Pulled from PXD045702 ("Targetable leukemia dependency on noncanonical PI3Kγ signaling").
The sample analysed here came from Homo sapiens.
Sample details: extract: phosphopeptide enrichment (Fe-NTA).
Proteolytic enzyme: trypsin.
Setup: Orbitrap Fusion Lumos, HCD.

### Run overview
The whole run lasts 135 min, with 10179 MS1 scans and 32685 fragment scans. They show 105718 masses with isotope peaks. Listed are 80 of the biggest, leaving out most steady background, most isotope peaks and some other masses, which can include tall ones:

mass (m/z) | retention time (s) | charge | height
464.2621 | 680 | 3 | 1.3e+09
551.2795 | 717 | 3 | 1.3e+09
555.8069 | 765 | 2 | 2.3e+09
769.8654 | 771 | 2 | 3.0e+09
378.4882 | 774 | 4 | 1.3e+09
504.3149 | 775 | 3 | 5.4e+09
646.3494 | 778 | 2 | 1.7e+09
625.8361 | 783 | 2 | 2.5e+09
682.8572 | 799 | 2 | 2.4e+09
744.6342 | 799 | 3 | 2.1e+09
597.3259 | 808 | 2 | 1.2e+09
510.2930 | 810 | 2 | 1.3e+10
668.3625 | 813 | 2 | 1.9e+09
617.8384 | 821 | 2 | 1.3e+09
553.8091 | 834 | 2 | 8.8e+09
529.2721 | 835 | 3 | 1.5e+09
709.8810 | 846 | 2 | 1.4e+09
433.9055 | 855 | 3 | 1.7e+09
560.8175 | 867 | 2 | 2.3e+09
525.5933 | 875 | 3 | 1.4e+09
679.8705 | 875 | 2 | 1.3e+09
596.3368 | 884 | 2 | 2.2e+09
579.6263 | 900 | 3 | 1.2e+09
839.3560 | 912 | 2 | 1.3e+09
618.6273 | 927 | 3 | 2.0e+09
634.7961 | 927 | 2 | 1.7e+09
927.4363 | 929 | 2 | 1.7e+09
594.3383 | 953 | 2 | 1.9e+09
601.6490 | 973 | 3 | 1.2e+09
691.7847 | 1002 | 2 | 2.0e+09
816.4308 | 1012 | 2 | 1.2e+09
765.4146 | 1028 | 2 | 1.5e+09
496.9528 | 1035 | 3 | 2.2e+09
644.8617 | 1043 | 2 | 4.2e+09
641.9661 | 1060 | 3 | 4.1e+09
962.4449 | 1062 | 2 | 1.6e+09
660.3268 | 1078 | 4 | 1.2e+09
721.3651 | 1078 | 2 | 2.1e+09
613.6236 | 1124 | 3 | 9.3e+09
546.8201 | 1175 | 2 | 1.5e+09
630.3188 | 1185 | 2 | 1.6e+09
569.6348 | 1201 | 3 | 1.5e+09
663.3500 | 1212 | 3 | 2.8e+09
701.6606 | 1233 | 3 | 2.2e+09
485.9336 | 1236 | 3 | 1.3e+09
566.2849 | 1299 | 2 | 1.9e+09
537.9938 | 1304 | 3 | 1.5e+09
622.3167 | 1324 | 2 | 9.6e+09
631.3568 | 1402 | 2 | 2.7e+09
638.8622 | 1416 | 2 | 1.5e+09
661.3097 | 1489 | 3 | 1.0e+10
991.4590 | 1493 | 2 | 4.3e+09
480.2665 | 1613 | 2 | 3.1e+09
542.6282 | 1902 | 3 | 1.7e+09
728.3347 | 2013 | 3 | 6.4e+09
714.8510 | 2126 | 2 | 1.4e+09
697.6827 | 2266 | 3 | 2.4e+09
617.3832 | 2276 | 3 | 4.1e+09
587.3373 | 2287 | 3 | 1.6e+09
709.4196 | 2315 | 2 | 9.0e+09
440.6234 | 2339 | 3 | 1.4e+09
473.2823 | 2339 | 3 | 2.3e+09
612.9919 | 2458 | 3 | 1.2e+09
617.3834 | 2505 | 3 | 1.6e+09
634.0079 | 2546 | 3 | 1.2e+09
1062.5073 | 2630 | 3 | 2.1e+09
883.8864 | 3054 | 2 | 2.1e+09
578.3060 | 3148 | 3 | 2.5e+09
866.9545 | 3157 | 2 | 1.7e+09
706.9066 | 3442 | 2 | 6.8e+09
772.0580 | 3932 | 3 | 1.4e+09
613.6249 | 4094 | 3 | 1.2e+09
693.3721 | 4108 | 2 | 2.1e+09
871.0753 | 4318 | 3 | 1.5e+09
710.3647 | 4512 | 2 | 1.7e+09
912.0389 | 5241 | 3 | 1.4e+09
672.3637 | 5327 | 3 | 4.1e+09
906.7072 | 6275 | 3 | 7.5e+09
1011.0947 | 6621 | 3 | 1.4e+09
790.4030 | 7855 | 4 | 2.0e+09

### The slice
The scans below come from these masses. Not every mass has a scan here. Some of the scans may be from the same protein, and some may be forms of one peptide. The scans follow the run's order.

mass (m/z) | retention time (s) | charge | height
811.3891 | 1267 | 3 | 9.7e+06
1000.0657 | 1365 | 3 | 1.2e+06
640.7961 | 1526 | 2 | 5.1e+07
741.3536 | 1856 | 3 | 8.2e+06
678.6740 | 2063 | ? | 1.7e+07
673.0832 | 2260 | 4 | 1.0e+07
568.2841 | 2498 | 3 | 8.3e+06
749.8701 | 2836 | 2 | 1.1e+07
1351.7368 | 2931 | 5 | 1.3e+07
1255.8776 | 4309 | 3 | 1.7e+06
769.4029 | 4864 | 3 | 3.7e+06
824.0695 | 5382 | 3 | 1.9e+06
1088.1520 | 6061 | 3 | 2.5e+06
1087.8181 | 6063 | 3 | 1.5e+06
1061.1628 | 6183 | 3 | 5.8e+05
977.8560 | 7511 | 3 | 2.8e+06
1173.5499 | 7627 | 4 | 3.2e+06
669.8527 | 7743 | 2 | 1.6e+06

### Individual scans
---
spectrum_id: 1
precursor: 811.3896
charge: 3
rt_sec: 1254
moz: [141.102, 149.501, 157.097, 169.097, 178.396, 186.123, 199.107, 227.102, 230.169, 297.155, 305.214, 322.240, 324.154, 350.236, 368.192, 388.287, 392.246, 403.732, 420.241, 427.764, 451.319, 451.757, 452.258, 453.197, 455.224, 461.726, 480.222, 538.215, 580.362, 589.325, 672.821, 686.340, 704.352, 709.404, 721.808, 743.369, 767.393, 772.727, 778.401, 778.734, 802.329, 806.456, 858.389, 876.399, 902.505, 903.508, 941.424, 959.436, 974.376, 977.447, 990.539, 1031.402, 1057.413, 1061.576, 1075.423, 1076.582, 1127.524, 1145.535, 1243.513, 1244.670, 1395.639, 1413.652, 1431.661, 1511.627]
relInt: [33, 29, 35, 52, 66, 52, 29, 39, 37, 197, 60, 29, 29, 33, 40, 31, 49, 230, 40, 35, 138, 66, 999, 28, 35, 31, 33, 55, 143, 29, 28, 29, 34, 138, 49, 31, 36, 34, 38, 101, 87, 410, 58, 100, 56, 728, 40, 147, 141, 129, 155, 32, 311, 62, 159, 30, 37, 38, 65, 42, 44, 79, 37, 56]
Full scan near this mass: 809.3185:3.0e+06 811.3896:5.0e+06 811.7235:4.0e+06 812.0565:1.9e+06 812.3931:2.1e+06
Peak assignments: 451.319 y1; 580.362 y2; 709.404 y3; 806.456 y4; 403.732 y4^2; 903.508 y5; 452.258 y5^2; 990.539 y6; 1061.576 y7; 392.246 b1; 802.329 b4; 974.376 b6; 1075.423 b7; 1243.513 b9; 778.401 y12-18^2; 589.325 b3-98; 704.352 b4-98; 876.399 b6-98; 977.447 b7-98; 1057.413 b7-18; 1145.535 b9-98; 1431.661 b12-98; 1511.627 b12-18; 778.734 precursor-98^3; 141.102 int(PA-28); 169.097 int(PA); 199.107 int(TP); 227.102 int(PE); 297.155 int(PAQ); 324.154 int(PPE); 368.192 int(PAQA); 453.197 int(PPEE); 455.224 int(PAQAS); 305.214 cleaved tag
What it could be:
#1 [+304.2071]-SS[+79.9663]QDGDTPAQASPPEEK[+304.2071] (confidence 0.95)

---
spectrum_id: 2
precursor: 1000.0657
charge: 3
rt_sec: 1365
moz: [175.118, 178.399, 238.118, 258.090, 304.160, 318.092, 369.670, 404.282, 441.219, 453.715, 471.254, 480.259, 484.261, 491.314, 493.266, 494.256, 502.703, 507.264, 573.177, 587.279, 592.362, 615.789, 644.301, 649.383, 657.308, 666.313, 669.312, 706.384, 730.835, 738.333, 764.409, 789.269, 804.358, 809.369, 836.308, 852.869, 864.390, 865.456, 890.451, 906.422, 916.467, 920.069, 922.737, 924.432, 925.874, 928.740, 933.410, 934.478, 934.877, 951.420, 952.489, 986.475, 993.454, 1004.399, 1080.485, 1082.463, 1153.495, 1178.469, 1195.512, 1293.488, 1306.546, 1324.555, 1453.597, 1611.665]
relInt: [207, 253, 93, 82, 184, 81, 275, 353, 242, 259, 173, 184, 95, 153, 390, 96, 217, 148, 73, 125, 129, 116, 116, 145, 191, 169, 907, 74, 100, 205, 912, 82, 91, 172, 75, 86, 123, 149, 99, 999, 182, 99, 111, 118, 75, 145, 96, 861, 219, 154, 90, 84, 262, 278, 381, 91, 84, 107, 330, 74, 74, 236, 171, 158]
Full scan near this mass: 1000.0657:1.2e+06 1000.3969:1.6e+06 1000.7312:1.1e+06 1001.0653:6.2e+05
Peak assignments: 175.118 y1; 304.160 y2; 441.219 y3; 669.312 y5; 836.308 y6; 1004.399 y8; 502.703 y8^2; 1178.469 y10; 1293.488 y11; 404.282 b1; 491.314 b2; 592.362 b3; 649.383 b4; 764.409 b5; 865.456 b6; 738.333 y6-98; 369.670 y6-98^2; 809.369 y7-98; 906.422 y8-98; 453.715 y8-98^2; 993.454 y9-98; 1080.485 y10-98; 1195.512 y11-98; 1324.555 y12-98; 1453.597 y13-98; 1611.665 y15-98; 934.877 y17-98^2; 934.478 b7-98; 258.090 int(PC[+57.0215])
What it could be:
#1 [+304.2071]-VSTGDTS[+79.9663]PC[+57.0215]GTEEDSSPAS[+79.9663]PMHER (confidence 0.98)

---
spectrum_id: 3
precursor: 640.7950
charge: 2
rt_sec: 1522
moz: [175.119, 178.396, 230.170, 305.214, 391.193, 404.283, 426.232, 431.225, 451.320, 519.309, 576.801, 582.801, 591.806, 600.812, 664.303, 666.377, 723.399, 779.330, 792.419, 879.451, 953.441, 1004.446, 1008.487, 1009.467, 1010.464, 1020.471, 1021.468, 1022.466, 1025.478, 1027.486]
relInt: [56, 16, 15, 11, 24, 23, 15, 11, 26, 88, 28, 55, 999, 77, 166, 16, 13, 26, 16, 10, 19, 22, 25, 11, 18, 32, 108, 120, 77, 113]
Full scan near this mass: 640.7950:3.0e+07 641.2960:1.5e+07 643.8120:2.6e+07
Peak assignments: 175.119 y1; 391.193 y3; 404.283 b1; 519.309 b2; 666.377 b3; 723.399 b4; 664.303 y6-98; 779.330 y7-98; 792.419 b5-98; 879.451 b6-98; 1008.487 b7-98; 591.806 precursor-98^2; 305.214 cleaved tag
What it could be:
#1 [+304.2071]-VDFGS[+79.9663]SER (confidence 0.95)

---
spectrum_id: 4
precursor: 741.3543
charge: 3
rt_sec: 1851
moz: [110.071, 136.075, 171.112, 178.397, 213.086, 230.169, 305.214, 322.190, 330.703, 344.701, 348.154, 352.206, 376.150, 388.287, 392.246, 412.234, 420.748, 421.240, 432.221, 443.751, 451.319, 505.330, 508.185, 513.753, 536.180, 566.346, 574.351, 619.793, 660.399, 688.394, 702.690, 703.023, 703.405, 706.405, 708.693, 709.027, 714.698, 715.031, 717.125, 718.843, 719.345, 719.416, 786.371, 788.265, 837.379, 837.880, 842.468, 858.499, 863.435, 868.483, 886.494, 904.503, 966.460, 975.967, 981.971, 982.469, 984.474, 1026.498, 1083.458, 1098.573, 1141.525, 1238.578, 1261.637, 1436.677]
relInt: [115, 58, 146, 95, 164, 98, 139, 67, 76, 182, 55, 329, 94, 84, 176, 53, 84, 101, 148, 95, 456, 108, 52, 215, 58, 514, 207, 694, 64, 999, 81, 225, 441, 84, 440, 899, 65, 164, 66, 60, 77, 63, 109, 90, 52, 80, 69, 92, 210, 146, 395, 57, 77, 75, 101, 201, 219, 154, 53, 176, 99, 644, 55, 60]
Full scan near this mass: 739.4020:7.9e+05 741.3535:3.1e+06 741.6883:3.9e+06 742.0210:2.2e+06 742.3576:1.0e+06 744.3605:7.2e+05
Peak assignments: 451.319 y1; 566.346 y2; 703.405 y3; 352.206 y3^2; 863.435 y4; 432.221 y4^2; 1026.498 y5; 513.753 y5^2; 1141.525 y6; 1238.578 y7; 619.793 y7^2; 1436.677 y9; 718.843 y9^2; 392.246 b1; 505.330 b2; 786.371 b4; 984.474 b6; 574.351 b3-98; 688.394 b4-98; 886.494 b6-98; 966.460 b6-18; 1098.573 b8-98; 1261.637 b9-98; 837.379 b12-98^2; 708.693 precursor-98^3; 213.086 int(PD); 376.150 int(PDY); 536.180 int(PDYC[+57.0215]); 788.265 int(PDYC[+57.0215]HD); 110.071 immonium H; 136.075 immonium Y; 305.214 cleaved tag; 709.027 precursor-98^3 isotope; 719.345 y9^2 isotope; 837.880 b12-98^2 isotope
What it could be:
#1 [+304.2071]-SLS[+79.9663]NPTPDYC[+57.0215]HDK[+304.2071] (confidence 0.99)

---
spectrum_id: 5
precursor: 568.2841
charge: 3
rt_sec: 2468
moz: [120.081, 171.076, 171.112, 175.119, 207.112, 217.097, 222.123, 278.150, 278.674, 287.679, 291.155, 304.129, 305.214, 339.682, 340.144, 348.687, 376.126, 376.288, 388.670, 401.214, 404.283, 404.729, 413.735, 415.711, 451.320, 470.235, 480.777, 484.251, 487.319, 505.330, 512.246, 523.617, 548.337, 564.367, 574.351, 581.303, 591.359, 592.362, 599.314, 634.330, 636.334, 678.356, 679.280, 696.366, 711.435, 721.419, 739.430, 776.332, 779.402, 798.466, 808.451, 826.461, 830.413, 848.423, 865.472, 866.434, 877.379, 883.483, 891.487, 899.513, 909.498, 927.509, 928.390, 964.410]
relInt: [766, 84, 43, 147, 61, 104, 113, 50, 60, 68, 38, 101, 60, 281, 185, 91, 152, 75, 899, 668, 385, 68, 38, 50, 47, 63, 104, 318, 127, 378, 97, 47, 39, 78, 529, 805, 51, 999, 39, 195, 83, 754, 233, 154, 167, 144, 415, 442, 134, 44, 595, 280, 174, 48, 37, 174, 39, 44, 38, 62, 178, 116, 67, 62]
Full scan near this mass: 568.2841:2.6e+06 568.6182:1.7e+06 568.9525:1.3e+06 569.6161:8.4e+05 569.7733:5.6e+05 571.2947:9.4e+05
Peak assignments: 175.119 y1; 401.214 y3; 679.280 y5; 340.144 y5^2; 776.332 y6; 388.670 y6^2; 877.379 y7; 964.410 y8; 404.283 b1; 505.330 b2; 592.362 b3; 739.430 b4; 826.461 b5; 927.509 b6; 484.251 y4-98; 581.303 y5-98; 291.155 y5-98^2; 678.356 y6-98; 339.682 y6-98^2; 779.402 y7-98; 866.434 y8-98; 487.319 b2-18; 574.351 b3-18; 721.419 b4-18; 808.451 b5-18; 909.498 b6-18; 376.288 a1; 564.367 a3; 711.435 a4; 798.466 a5; 899.513 a6; 376.126 int(PPT[+79.9663]); 120.081 immonium F; 305.214 cleaved tag
What it could be:
#1 [+304.2071]-VTSFSTPPT[+79.9663]PER (confidence 0.99)

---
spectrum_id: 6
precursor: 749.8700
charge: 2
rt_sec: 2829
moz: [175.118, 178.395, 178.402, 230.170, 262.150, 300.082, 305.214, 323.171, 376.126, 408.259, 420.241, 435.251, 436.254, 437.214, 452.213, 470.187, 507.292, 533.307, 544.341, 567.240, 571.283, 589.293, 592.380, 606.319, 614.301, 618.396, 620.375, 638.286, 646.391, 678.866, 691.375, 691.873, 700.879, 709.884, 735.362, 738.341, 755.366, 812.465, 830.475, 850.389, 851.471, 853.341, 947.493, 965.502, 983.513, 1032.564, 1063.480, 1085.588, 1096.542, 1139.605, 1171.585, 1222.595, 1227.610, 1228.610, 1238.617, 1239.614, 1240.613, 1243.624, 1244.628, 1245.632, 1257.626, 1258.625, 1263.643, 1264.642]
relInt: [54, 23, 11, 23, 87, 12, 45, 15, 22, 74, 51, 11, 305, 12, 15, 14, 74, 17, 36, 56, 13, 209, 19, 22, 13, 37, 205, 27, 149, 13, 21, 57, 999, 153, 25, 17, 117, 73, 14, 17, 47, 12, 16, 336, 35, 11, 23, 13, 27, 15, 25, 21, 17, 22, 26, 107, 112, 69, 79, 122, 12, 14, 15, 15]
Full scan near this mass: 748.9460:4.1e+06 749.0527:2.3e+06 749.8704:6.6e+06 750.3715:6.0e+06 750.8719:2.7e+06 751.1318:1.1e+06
Peak assignments: 175.118 y1; 262.150 y2; 589.293 y5; 853.341 y7; 1063.480 y9; 436.254 b1; 533.307 b2; 646.391 b3; 571.283 y5-18; 755.366 y7-98; 965.502 y9-98; 812.465 b5-98; 1139.605 b8-98; 408.259 a1; 618.396 a3; 700.879 precursor-98^2; 305.214 cleaved tag
What it could be:
#1 [+304.2071]-MPLPS[+79.9663]PTESR (confidence 0.95)

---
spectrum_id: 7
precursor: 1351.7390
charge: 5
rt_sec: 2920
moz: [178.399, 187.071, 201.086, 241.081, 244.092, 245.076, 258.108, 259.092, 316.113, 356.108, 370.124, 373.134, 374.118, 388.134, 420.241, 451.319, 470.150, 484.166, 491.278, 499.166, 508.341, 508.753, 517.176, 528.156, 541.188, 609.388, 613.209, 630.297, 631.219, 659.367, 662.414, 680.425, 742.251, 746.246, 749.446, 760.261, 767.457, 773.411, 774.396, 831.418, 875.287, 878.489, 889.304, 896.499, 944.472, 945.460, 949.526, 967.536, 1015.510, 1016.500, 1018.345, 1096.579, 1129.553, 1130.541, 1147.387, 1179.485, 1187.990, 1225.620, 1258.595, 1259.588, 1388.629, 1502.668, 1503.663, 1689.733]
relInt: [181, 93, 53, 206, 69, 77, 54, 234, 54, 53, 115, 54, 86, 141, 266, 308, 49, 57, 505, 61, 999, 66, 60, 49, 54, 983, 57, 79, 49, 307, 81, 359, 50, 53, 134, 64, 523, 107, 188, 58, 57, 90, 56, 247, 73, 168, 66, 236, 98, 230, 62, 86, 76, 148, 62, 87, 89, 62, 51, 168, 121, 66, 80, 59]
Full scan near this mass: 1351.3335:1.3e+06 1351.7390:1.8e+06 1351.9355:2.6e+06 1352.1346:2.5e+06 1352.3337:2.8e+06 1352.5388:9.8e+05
Peak assignments: nothing assigned
What it could be: no confident match

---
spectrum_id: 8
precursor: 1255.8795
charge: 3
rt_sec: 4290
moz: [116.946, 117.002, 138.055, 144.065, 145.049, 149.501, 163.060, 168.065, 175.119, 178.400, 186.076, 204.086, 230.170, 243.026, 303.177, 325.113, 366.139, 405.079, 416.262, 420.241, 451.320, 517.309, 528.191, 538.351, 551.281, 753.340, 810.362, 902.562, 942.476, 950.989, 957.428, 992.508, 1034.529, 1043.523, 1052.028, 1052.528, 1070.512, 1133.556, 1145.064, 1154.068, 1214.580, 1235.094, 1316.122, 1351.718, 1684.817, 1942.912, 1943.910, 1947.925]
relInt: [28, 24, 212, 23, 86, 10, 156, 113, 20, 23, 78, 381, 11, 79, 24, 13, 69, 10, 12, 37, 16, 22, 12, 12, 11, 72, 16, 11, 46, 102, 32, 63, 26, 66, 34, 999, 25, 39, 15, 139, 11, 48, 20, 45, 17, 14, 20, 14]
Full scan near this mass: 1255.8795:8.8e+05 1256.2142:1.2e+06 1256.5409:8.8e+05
Peak assignments: 175.119 y1; 303.177 y2; 416.262 y3; 517.309 y4; 420.241 b1; 551.281 b2; 753.340 b4; 810.362 b5; 957.428 b6; 1070.512 b7; 138.055 ox HexNAc fragment; 144.065 ox HexNAc fragment; 168.065 ox HexNAc-2H2O; 186.076 ox HexNAc-H2O; 204.086 ox HexNAc; 366.139 ox HexHexNAc; 528.191 ox Hex2HexNAc; 950.989 Y0^2; 1052.528 Y1^2; 1154.068 Y2^2; 1235.094 Y3^2; 1316.122 Y4^2
What it could be:
#1 [+304.2071]-DMSDGFISN[+1864.6342]LTIQR (confidence 0.90)

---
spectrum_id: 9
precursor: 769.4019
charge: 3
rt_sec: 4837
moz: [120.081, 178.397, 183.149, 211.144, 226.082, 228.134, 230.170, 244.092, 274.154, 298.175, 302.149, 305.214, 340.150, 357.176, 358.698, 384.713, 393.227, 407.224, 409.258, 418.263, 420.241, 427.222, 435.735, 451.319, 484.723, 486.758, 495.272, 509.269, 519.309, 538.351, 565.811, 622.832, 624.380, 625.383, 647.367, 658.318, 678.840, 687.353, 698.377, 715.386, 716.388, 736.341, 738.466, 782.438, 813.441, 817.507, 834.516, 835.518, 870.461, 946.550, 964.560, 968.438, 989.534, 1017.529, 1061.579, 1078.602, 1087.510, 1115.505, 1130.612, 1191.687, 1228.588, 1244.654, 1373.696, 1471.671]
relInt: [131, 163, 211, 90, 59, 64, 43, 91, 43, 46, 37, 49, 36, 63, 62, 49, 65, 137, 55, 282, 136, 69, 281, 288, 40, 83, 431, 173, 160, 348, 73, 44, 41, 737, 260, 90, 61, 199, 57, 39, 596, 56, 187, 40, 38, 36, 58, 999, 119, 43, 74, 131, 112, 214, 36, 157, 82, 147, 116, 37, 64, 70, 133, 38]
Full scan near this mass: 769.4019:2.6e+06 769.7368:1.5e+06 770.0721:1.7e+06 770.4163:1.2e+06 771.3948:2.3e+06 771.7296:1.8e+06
Peak assignments: 451.319 y1; 538.351 y2; 625.383 y3; 738.466 y4; 835.518 y5; 418.263 y5^2; 964.560 y6; 1078.602 y7; 1191.687 y8; 420.241 b1; 519.309 b2; 647.367 b3; 968.438 b6; 1115.505 b7; 1228.588 b8; 1471.671 b10; 817.507 y5-18; 409.258 y5-18^2; 946.550 y6-18; 1061.579 y7-17; 716.388 b4-98; 813.441 b5-98; 870.461 b6-98; 1017.529 b7-98; 1130.612 b8-98; 1244.654 b9-98; 1373.696 b10-98; 1087.510 a7; 183.149 int(PL-28); 211.144 int(PL); 226.082 int(NE-18); 228.134 int(VQ); 244.092 int(NE); 298.175 int(PLS); 302.149 int(PGF); 357.176 int(LNE); 658.318 int(PGFLNE); 120.081 immonium F; 305.214 cleaved tag
What it could be:
#1 [+304.2071]-DVQS[+79.9663]PGFLNEPLSSK[+304.2071] (confidence 0.99)

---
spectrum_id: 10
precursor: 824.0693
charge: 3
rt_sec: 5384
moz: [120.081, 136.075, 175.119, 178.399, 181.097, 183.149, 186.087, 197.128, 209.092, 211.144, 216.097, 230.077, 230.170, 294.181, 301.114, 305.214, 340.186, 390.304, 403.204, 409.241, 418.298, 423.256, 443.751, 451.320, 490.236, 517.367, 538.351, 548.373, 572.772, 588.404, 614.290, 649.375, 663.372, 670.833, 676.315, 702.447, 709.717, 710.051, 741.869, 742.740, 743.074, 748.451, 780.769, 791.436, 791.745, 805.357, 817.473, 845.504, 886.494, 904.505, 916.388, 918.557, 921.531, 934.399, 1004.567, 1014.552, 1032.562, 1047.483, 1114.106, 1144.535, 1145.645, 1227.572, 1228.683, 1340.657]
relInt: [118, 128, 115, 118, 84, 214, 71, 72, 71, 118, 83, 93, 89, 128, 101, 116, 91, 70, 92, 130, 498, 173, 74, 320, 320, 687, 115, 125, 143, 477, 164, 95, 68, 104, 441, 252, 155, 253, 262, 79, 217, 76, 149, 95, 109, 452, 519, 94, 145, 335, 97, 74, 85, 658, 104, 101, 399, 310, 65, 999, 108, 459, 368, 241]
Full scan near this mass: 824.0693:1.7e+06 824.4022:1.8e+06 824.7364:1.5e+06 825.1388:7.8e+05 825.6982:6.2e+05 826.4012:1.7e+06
Peak assignments: 175.119 y1; 403.204 y3; 490.236 y4; 676.315 y5; 805.357 y6; 934.399 y7; 1047.483 y8; 1144.535 y9; 572.772 y9^2; 418.298 b1; 517.367 b2; 588.404 b3; 702.447 b4; 817.473 b5; 904.505 b6; 1032.562 b7; 1145.645 b8; 916.388 y7-18; 1227.572 y10-98; 614.290 y10-98^2; 1340.657 y11-98; 670.833 y11-98^2; 886.494 b6-18; 1014.552 b7-18; 1228.683 b9-98; 390.304 a1; 1004.567 a7; 183.149 int(PL-28); 186.087 int(AN); 211.144 int(PL); 216.097 int(SQ); 230.077 int(ND); 301.114 int(AND); 340.186 int(PLE); 305.214 cleaved tag
What it could be:
#1 [+304.2071]-LVANDSQLT[+79.9663]PLEEWSNNR (confidence 0.99)

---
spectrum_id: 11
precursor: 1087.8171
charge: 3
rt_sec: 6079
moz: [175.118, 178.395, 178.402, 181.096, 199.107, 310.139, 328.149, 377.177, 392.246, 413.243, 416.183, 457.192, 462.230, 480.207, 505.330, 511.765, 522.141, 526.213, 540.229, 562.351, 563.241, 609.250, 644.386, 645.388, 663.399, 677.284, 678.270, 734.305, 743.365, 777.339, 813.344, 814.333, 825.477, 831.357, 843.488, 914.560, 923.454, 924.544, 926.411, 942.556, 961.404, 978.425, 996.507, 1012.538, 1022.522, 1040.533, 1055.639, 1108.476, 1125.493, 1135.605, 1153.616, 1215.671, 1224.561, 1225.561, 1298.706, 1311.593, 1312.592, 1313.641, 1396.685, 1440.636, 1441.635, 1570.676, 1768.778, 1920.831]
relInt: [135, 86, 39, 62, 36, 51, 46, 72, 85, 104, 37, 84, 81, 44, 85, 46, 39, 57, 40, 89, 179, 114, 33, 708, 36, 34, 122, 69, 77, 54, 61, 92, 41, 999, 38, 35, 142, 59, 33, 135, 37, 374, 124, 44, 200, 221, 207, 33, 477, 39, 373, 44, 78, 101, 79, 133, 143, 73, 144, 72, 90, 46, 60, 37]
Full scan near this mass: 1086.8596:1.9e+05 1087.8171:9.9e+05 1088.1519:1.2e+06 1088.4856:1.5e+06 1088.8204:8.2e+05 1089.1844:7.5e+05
Peak assignments: 175.118 y1; 377.177 y3; 563.241 y5; 677.284 y6; 734.305 y7; 831.357 y8; 416.183 y8^2; 978.425 y9; 1125.493 y10; 1224.561 y11; 1311.593 y12; 1440.636 y13; 392.246 b1; 505.330 b2; 562.351 b3; 743.365 b4; 1040.533 b7; 1153.616 b8; 1313.641 b9; 813.344 y8-18; 814.333 y8-17; 961.404 y9-17; 1108.476 y10-17; 645.388 b4-98; 843.488 b6-98; 923.454 b6-18; 942.556 b7-98; 1022.522 b7-18; 1055.639 b8-98; 1135.605 b8-18; 1215.671 b9-98; 1396.685 b10-98; 1012.538 a7; 181.096 int(PT-18); 199.107 int(PT); 310.139 int(PTE-18); 328.149 int(PTE); 457.192 int(PTEE); 1225.561 y11 isotope; 1312.592 y12 isotope; 1441.635 y13 isotope
What it could be:
#1 [+304.2071]-SLGT[+79.9663]PTVIC[+57.0215]T[+79.9663]PTEESVFFPGNGESDR (confidence 0.90)
#2 [+304.2071]-SLGT[+79.9663]PTVIC[+57.0215]TPT[+79.9663]EESVFFPGNGESDR (confidence 0.05)
Positional isomers that this scan does not fully resolve.

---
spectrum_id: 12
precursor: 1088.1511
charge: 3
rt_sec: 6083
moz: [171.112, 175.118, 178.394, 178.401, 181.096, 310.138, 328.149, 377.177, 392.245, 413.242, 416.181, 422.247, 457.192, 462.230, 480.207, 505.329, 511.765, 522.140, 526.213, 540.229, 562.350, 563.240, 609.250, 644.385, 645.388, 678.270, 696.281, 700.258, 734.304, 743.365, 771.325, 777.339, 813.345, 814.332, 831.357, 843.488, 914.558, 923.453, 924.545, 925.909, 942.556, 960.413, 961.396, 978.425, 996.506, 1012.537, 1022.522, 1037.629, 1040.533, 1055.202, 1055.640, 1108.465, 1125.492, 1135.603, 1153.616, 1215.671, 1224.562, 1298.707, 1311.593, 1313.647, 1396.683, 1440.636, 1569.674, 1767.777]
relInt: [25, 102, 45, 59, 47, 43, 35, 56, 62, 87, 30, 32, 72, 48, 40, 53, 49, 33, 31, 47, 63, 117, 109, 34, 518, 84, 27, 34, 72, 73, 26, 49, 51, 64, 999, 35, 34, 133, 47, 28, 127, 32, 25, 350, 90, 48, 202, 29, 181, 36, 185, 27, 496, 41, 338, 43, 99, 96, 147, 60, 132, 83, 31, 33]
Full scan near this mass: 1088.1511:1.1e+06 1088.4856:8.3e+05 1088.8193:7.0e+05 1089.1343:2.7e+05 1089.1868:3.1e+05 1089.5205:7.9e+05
Peak assignments: 175.118 y1; 377.177 y3; 563.240 y5; 734.304 y7; 831.357 y8; 416.181 y8^2; 978.425 y9; 1125.492 y10; 1224.562 y11; 1311.593 y12; 1440.636 y13; 1569.674 y14; 1767.777 y16; 392.245 b1; 505.329 b2; 562.350 b3; 743.365 b4; 1040.533 b7; 1153.616 b8; 1313.647 b9; 813.345 y8-18; 814.332 y8-17; 960.413 y9-18; 961.396 y9-17; 1108.465 y10-17; 925.909 y17-98^2; 645.388 b4-98; 843.488 b6-98; 923.453 b6-18; 942.556 b7-98; 1022.522 b7-18; 1055.640 b8-98; 1135.603 b8-18; 1215.671 b9-98; 1396.683 b10-98; 1012.537 a7; 171.112 int(LG); 310.138 int(PTE-18); 328.149 int(PTE); 457.192 int(PTEE)
What it could be:
#1 [+304.2071]-SLGT[+79.9663]PTVIC[+57.0215]T[+79.9663]PTEESVFFPGNGESDR at M+1 (confidence 0.98)

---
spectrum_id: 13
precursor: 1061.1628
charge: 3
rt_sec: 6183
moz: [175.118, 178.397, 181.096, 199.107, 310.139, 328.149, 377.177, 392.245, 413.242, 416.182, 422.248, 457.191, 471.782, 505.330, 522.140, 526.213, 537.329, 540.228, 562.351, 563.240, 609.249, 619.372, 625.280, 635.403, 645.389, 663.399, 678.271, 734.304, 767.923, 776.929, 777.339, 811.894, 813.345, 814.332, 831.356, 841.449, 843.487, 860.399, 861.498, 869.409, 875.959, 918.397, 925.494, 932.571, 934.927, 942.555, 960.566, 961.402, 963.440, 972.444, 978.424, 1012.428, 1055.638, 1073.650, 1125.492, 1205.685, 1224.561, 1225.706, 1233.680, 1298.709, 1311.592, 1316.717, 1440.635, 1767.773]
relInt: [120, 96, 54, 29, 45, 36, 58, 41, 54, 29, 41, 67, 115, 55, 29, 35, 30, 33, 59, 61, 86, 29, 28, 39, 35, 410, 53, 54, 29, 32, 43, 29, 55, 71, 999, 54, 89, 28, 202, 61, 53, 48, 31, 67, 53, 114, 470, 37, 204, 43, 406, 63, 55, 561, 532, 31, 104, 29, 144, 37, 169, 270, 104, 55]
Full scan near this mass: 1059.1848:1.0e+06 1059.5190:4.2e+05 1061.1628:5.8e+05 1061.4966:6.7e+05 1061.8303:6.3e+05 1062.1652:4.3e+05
Relative to scan 11, this peptide measures about 79.96 Da lighter. Shared peaks include scan 11's y7, y8, y8^2, y9, y10, y11, y12 and y13. Moved by the same mass: that scan's b4 to 663.399, b7 to 960.566, b8 to 1073.650, b9 to 1233.680.
Peak assignments: 175.118 y1; 377.177 y3; 563.240 y5; 734.304 y7; 831.356 y8; 416.182 y8^2; 978.424 y9; 1125.492 y10; 1224.561 y11; 1311.592 y12; 1440.635 y13; 1767.773 y16; 392.245 b1; 505.330 b2; 562.351 b3; 663.399 b4; 861.498 b6; 960.566 b7; 1073.650 b8; 1233.680 b9; 813.345 y8-18; 814.332 y8-17; 961.402 y9-17; 645.389 b4-18; 843.487 b6-18; 942.555 b7-18; 1055.638 b8-18; 1316.717 b10-98; 635.403 a4; 932.571 a7; 1205.685 a9; 181.096 int(TP-18); 199.107 int(TP); 310.139 int(PTE-18); 328.149 int(PTE); 457.191 int(PTEE)
What it could be:
#1 [+304.2071]-SLGTPTVIC[+57.0215]T[+79.9663]PTEESVFFPGNGESDR (confidence 0.95)

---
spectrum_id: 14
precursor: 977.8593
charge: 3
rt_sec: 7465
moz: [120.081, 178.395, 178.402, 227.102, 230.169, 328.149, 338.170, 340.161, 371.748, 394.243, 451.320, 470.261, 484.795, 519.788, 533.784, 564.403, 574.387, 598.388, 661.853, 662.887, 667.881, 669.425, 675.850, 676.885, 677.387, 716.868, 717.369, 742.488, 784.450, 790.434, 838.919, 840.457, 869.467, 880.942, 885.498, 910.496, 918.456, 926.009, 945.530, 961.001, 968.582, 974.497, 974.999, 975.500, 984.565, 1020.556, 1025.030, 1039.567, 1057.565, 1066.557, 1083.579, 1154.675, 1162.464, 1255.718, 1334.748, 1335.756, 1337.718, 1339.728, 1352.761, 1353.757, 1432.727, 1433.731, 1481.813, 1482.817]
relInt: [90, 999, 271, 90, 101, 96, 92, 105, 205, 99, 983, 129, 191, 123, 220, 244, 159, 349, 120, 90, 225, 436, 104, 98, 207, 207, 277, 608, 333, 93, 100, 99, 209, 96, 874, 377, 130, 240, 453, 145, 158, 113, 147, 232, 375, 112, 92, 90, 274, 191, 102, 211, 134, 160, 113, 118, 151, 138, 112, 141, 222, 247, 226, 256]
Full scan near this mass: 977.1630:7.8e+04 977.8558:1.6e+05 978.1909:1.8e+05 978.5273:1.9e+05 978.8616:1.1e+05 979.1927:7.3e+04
Peak assignments: 451.320 y1; 598.388 y2; 669.425 y3; 784.450 y4; 885.498 y5; 984.565 y6; 1154.675 y8; 1255.718 y9; 1481.813 y11; 840.457 b4; 1066.557 b6; 533.784 b6^2; 838.919 b11^2; 974.497 b14^2; 742.488 b4-98; 371.748 b4-98^2; 968.582 b6-98; 484.795 b6-98^2; 1352.761 b9-98; 1432.727 b9-18; 676.885 b9-98^2; 716.868 b9-18^2; 227.102 int(PE); 328.149 int(TPE); 120.081 immonium F; 717.369 b9-18^2 isotope; 974.999 b14^2 isotope; 975.500 b14^2 2nd isotope; 1353.757 b9-98 isotope; 1433.731 b9-18 isotope; 1482.817 y11 isotope
What it could be:
#1 [+304.2071]-VRLS[+79.9663]PEPWTPETGLVTDAFK[+304.2071] (confidence 0.99)

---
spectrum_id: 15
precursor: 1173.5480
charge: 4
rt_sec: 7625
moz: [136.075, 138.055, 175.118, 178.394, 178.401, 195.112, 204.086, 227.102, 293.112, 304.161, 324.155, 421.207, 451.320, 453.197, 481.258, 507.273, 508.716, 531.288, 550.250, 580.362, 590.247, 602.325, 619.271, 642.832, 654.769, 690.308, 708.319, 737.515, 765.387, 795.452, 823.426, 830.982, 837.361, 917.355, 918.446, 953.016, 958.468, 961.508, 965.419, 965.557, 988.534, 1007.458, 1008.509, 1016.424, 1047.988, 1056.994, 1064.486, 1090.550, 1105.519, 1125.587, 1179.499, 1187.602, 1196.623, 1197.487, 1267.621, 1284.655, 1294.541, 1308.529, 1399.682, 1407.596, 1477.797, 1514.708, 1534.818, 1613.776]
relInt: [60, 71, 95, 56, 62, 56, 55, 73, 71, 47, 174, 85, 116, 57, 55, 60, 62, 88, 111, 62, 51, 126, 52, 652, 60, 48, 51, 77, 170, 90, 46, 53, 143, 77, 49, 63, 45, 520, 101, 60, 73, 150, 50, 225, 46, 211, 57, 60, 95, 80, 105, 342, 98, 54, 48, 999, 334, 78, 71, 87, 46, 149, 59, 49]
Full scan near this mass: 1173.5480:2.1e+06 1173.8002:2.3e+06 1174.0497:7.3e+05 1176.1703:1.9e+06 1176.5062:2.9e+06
Peak assignments: 175.118 y1; 304.161 y2; 531.288 y4; 602.325 y5; 765.387 y6; 961.508 y8; 481.258 y8^2; 1090.550 y9; 1187.602 y10; 1284.655 y11; 642.832 y11^2; 1399.682 y12; 1514.708 y13; 1613.776 y14; 507.273 b2; 917.355 b5; 1016.424 b6; 1308.529 b8; 1407.596 b9; 1007.458 b14^2; 1056.994 b15^2; 1105.519 b16^2; 1267.621 y11-17; 918.446 b6-98; 958.468 b14-98^2; 1047.988 b15-18^2; 195.112 int(PP); 227.102 int(PE); 293.112 int(YE); 324.155 int(PPE); 421.207 int(PPPE); 453.197 int(PPEE); 550.250 int(PPPEE); 136.075 immonium Y
What it could be:
#1 [+304.2071]-SDS[+79.9663]ENVYEVIQDLHVPPPEESAEQVDDPPEPVYANIER at M+1 (confidence 0.95)

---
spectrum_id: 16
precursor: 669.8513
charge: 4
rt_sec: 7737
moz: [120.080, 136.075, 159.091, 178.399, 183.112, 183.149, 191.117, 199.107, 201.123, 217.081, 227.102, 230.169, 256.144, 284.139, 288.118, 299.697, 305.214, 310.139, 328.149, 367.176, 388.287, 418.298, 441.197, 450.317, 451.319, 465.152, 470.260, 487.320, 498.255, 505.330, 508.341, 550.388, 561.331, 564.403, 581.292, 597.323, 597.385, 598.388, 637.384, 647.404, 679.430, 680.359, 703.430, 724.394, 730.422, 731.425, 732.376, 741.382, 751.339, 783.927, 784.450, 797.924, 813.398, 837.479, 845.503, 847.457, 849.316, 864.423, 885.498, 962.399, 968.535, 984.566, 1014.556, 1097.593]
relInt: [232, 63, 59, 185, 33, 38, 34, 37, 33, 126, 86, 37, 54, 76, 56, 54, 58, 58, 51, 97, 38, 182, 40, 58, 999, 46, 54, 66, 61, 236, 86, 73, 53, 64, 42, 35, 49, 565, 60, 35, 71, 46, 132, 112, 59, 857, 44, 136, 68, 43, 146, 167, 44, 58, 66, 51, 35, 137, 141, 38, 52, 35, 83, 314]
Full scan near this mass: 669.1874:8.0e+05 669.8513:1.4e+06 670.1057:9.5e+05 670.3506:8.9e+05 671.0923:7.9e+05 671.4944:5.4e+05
Relative to scan 14, the neutral mass is about 255.18 Da lighter. Shared peaks include that scan's y1, y2, y4, y5 and y6.
Peak assignments: 451.319 y1; 598.388 y2; 299.697 y2^2; 784.450 y4; 885.498 y5; 984.566 y6; 418.298 b1; 505.330 b2; 731.425 b4; 1014.556 b6; 487.320 b2-18; 1097.593 b7-98; 703.430 a4; 183.112 int(VT-18); 199.107 int(PE-28); 201.123 int(VT); 217.081 int(TD); 227.102 int(PE); 256.144 int(PW-28); 284.139 int(PW); 288.118 int(ETG); 310.139 int(PET-18); 328.149 int(PET); 465.152 int(PWT[+79.9663]); 498.255 int(PETGL); 597.323 int(PETGLV); 120.080 immonium F; 159.091 immonium W; 305.214 cleaved tag
What it could be:
#1 [+304.2071]-LSPEPWT[+79.9663]PETGLVTDAFK[+304.2071] (confidence 0.90)
#2 [+304.2071]-LSPEPWTPET[+79.9663]GLVTDAFK[+304.2071] (confidence 0.10)
Positional isomers that this scan does not fully resolve.

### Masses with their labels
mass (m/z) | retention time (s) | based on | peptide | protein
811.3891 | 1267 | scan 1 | [+304.2071]-SS[+79.9663]QDGDTPAQASPPEEK[+304.2071] | ARHGAP27
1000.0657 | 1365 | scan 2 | [+304.2071]-VSTGDTS[+79.9663]PC[+57.0215]GTEEDSSPAS[+79.9663]PMHER | KIAA0930
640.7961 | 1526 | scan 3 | [+304.2071]-VDFGS[+79.9663]SER | ARHGAP27
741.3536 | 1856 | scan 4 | [+304.2071]-SLS[+79.9663]NPTPDYC[+57.0215]HDK[+304.2071] | KNL1
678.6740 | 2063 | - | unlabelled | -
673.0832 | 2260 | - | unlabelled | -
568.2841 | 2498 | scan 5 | [+304.2071]-VTSFSTPPT[+79.9663]PER | KIAA0930
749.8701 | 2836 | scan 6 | [+304.2071]-MPLPS[+79.9663]PTESR | OFD1
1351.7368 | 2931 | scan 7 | unlabelled | -
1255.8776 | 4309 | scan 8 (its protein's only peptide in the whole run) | [+304.2071]-DMSDGFISN[+1864.6342]LTIQR | P4HA1 (rests on one peptide)
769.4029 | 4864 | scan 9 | [+304.2071]-DVQS[+79.9663]PGFLNEPLSSK[+304.2071] | KNL1
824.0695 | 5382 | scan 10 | [+304.2071]-LVANDSQLT[+79.9663]PLEEWSNNR | KNL1
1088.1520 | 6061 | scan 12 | [+304.2071]-SLGT[+79.9663]PTVIC[+57.0215]T[+79.9663]PTEESVFFPGNGESDR at M+1 | KNL1
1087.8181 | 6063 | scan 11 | [+304.2071]-SLGT[+79.9663]PTVIC[+57.0215]T[+79.9663]PTEESVFFPGNGESDR (site uncertain) | KNL1
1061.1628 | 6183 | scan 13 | [+304.2071]-SLGTPTVIC[+57.0215]T[+79.9663]PTEESVFFPGNGESDR | KNL1
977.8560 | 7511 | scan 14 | [+304.2071]-VRLS[+79.9663]PEPWTPETGLVTDAFK[+304.2071] | ACSL4
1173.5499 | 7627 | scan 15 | [+304.2071]-SDS[+79.9663]ENVYEVIQDLHVPPPEESAEQVDDPPEPVYANIER at M+1 | ARHGAP27
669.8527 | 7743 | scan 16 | [+304.2071]-LSPEPWT[+79.9663]PETGLVTDAFK[+304.2071] (site uncertain) | ACSL4 (or a close relative)

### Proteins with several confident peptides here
- Scans 1, 3 and 15: 3 peptides of Rho GTPase-activating protein 27 (ARHGAP27, Q6ZUM4). These scans cover residues 196-233, 455-471 and 628-635 of its 889 residues.
- Scans 2 and 5: 2 peptides of Uncharacterized protein KIAA0930 (KIAA0930, Q6ICG6). These scans cover residues 261-296 of its 404 residues.
- Scans 4, 9, 10, 11, 12 and 13: 4 peptides of Outer kinetochore KNL1 complex subunit KNL1 (KNL1, Q8NG31). These scans cover residues 765-777, 1008-1051 and 1073-1087 of its 2342 residues.
- Scans 14 and 16: 2 peptides of Long-chain-fatty-acid--CoA ligase 4 (ACSL4, O60488). These scans cover residues 671-690 of its 711 residues. 1 of the peptides could also come from a close relative.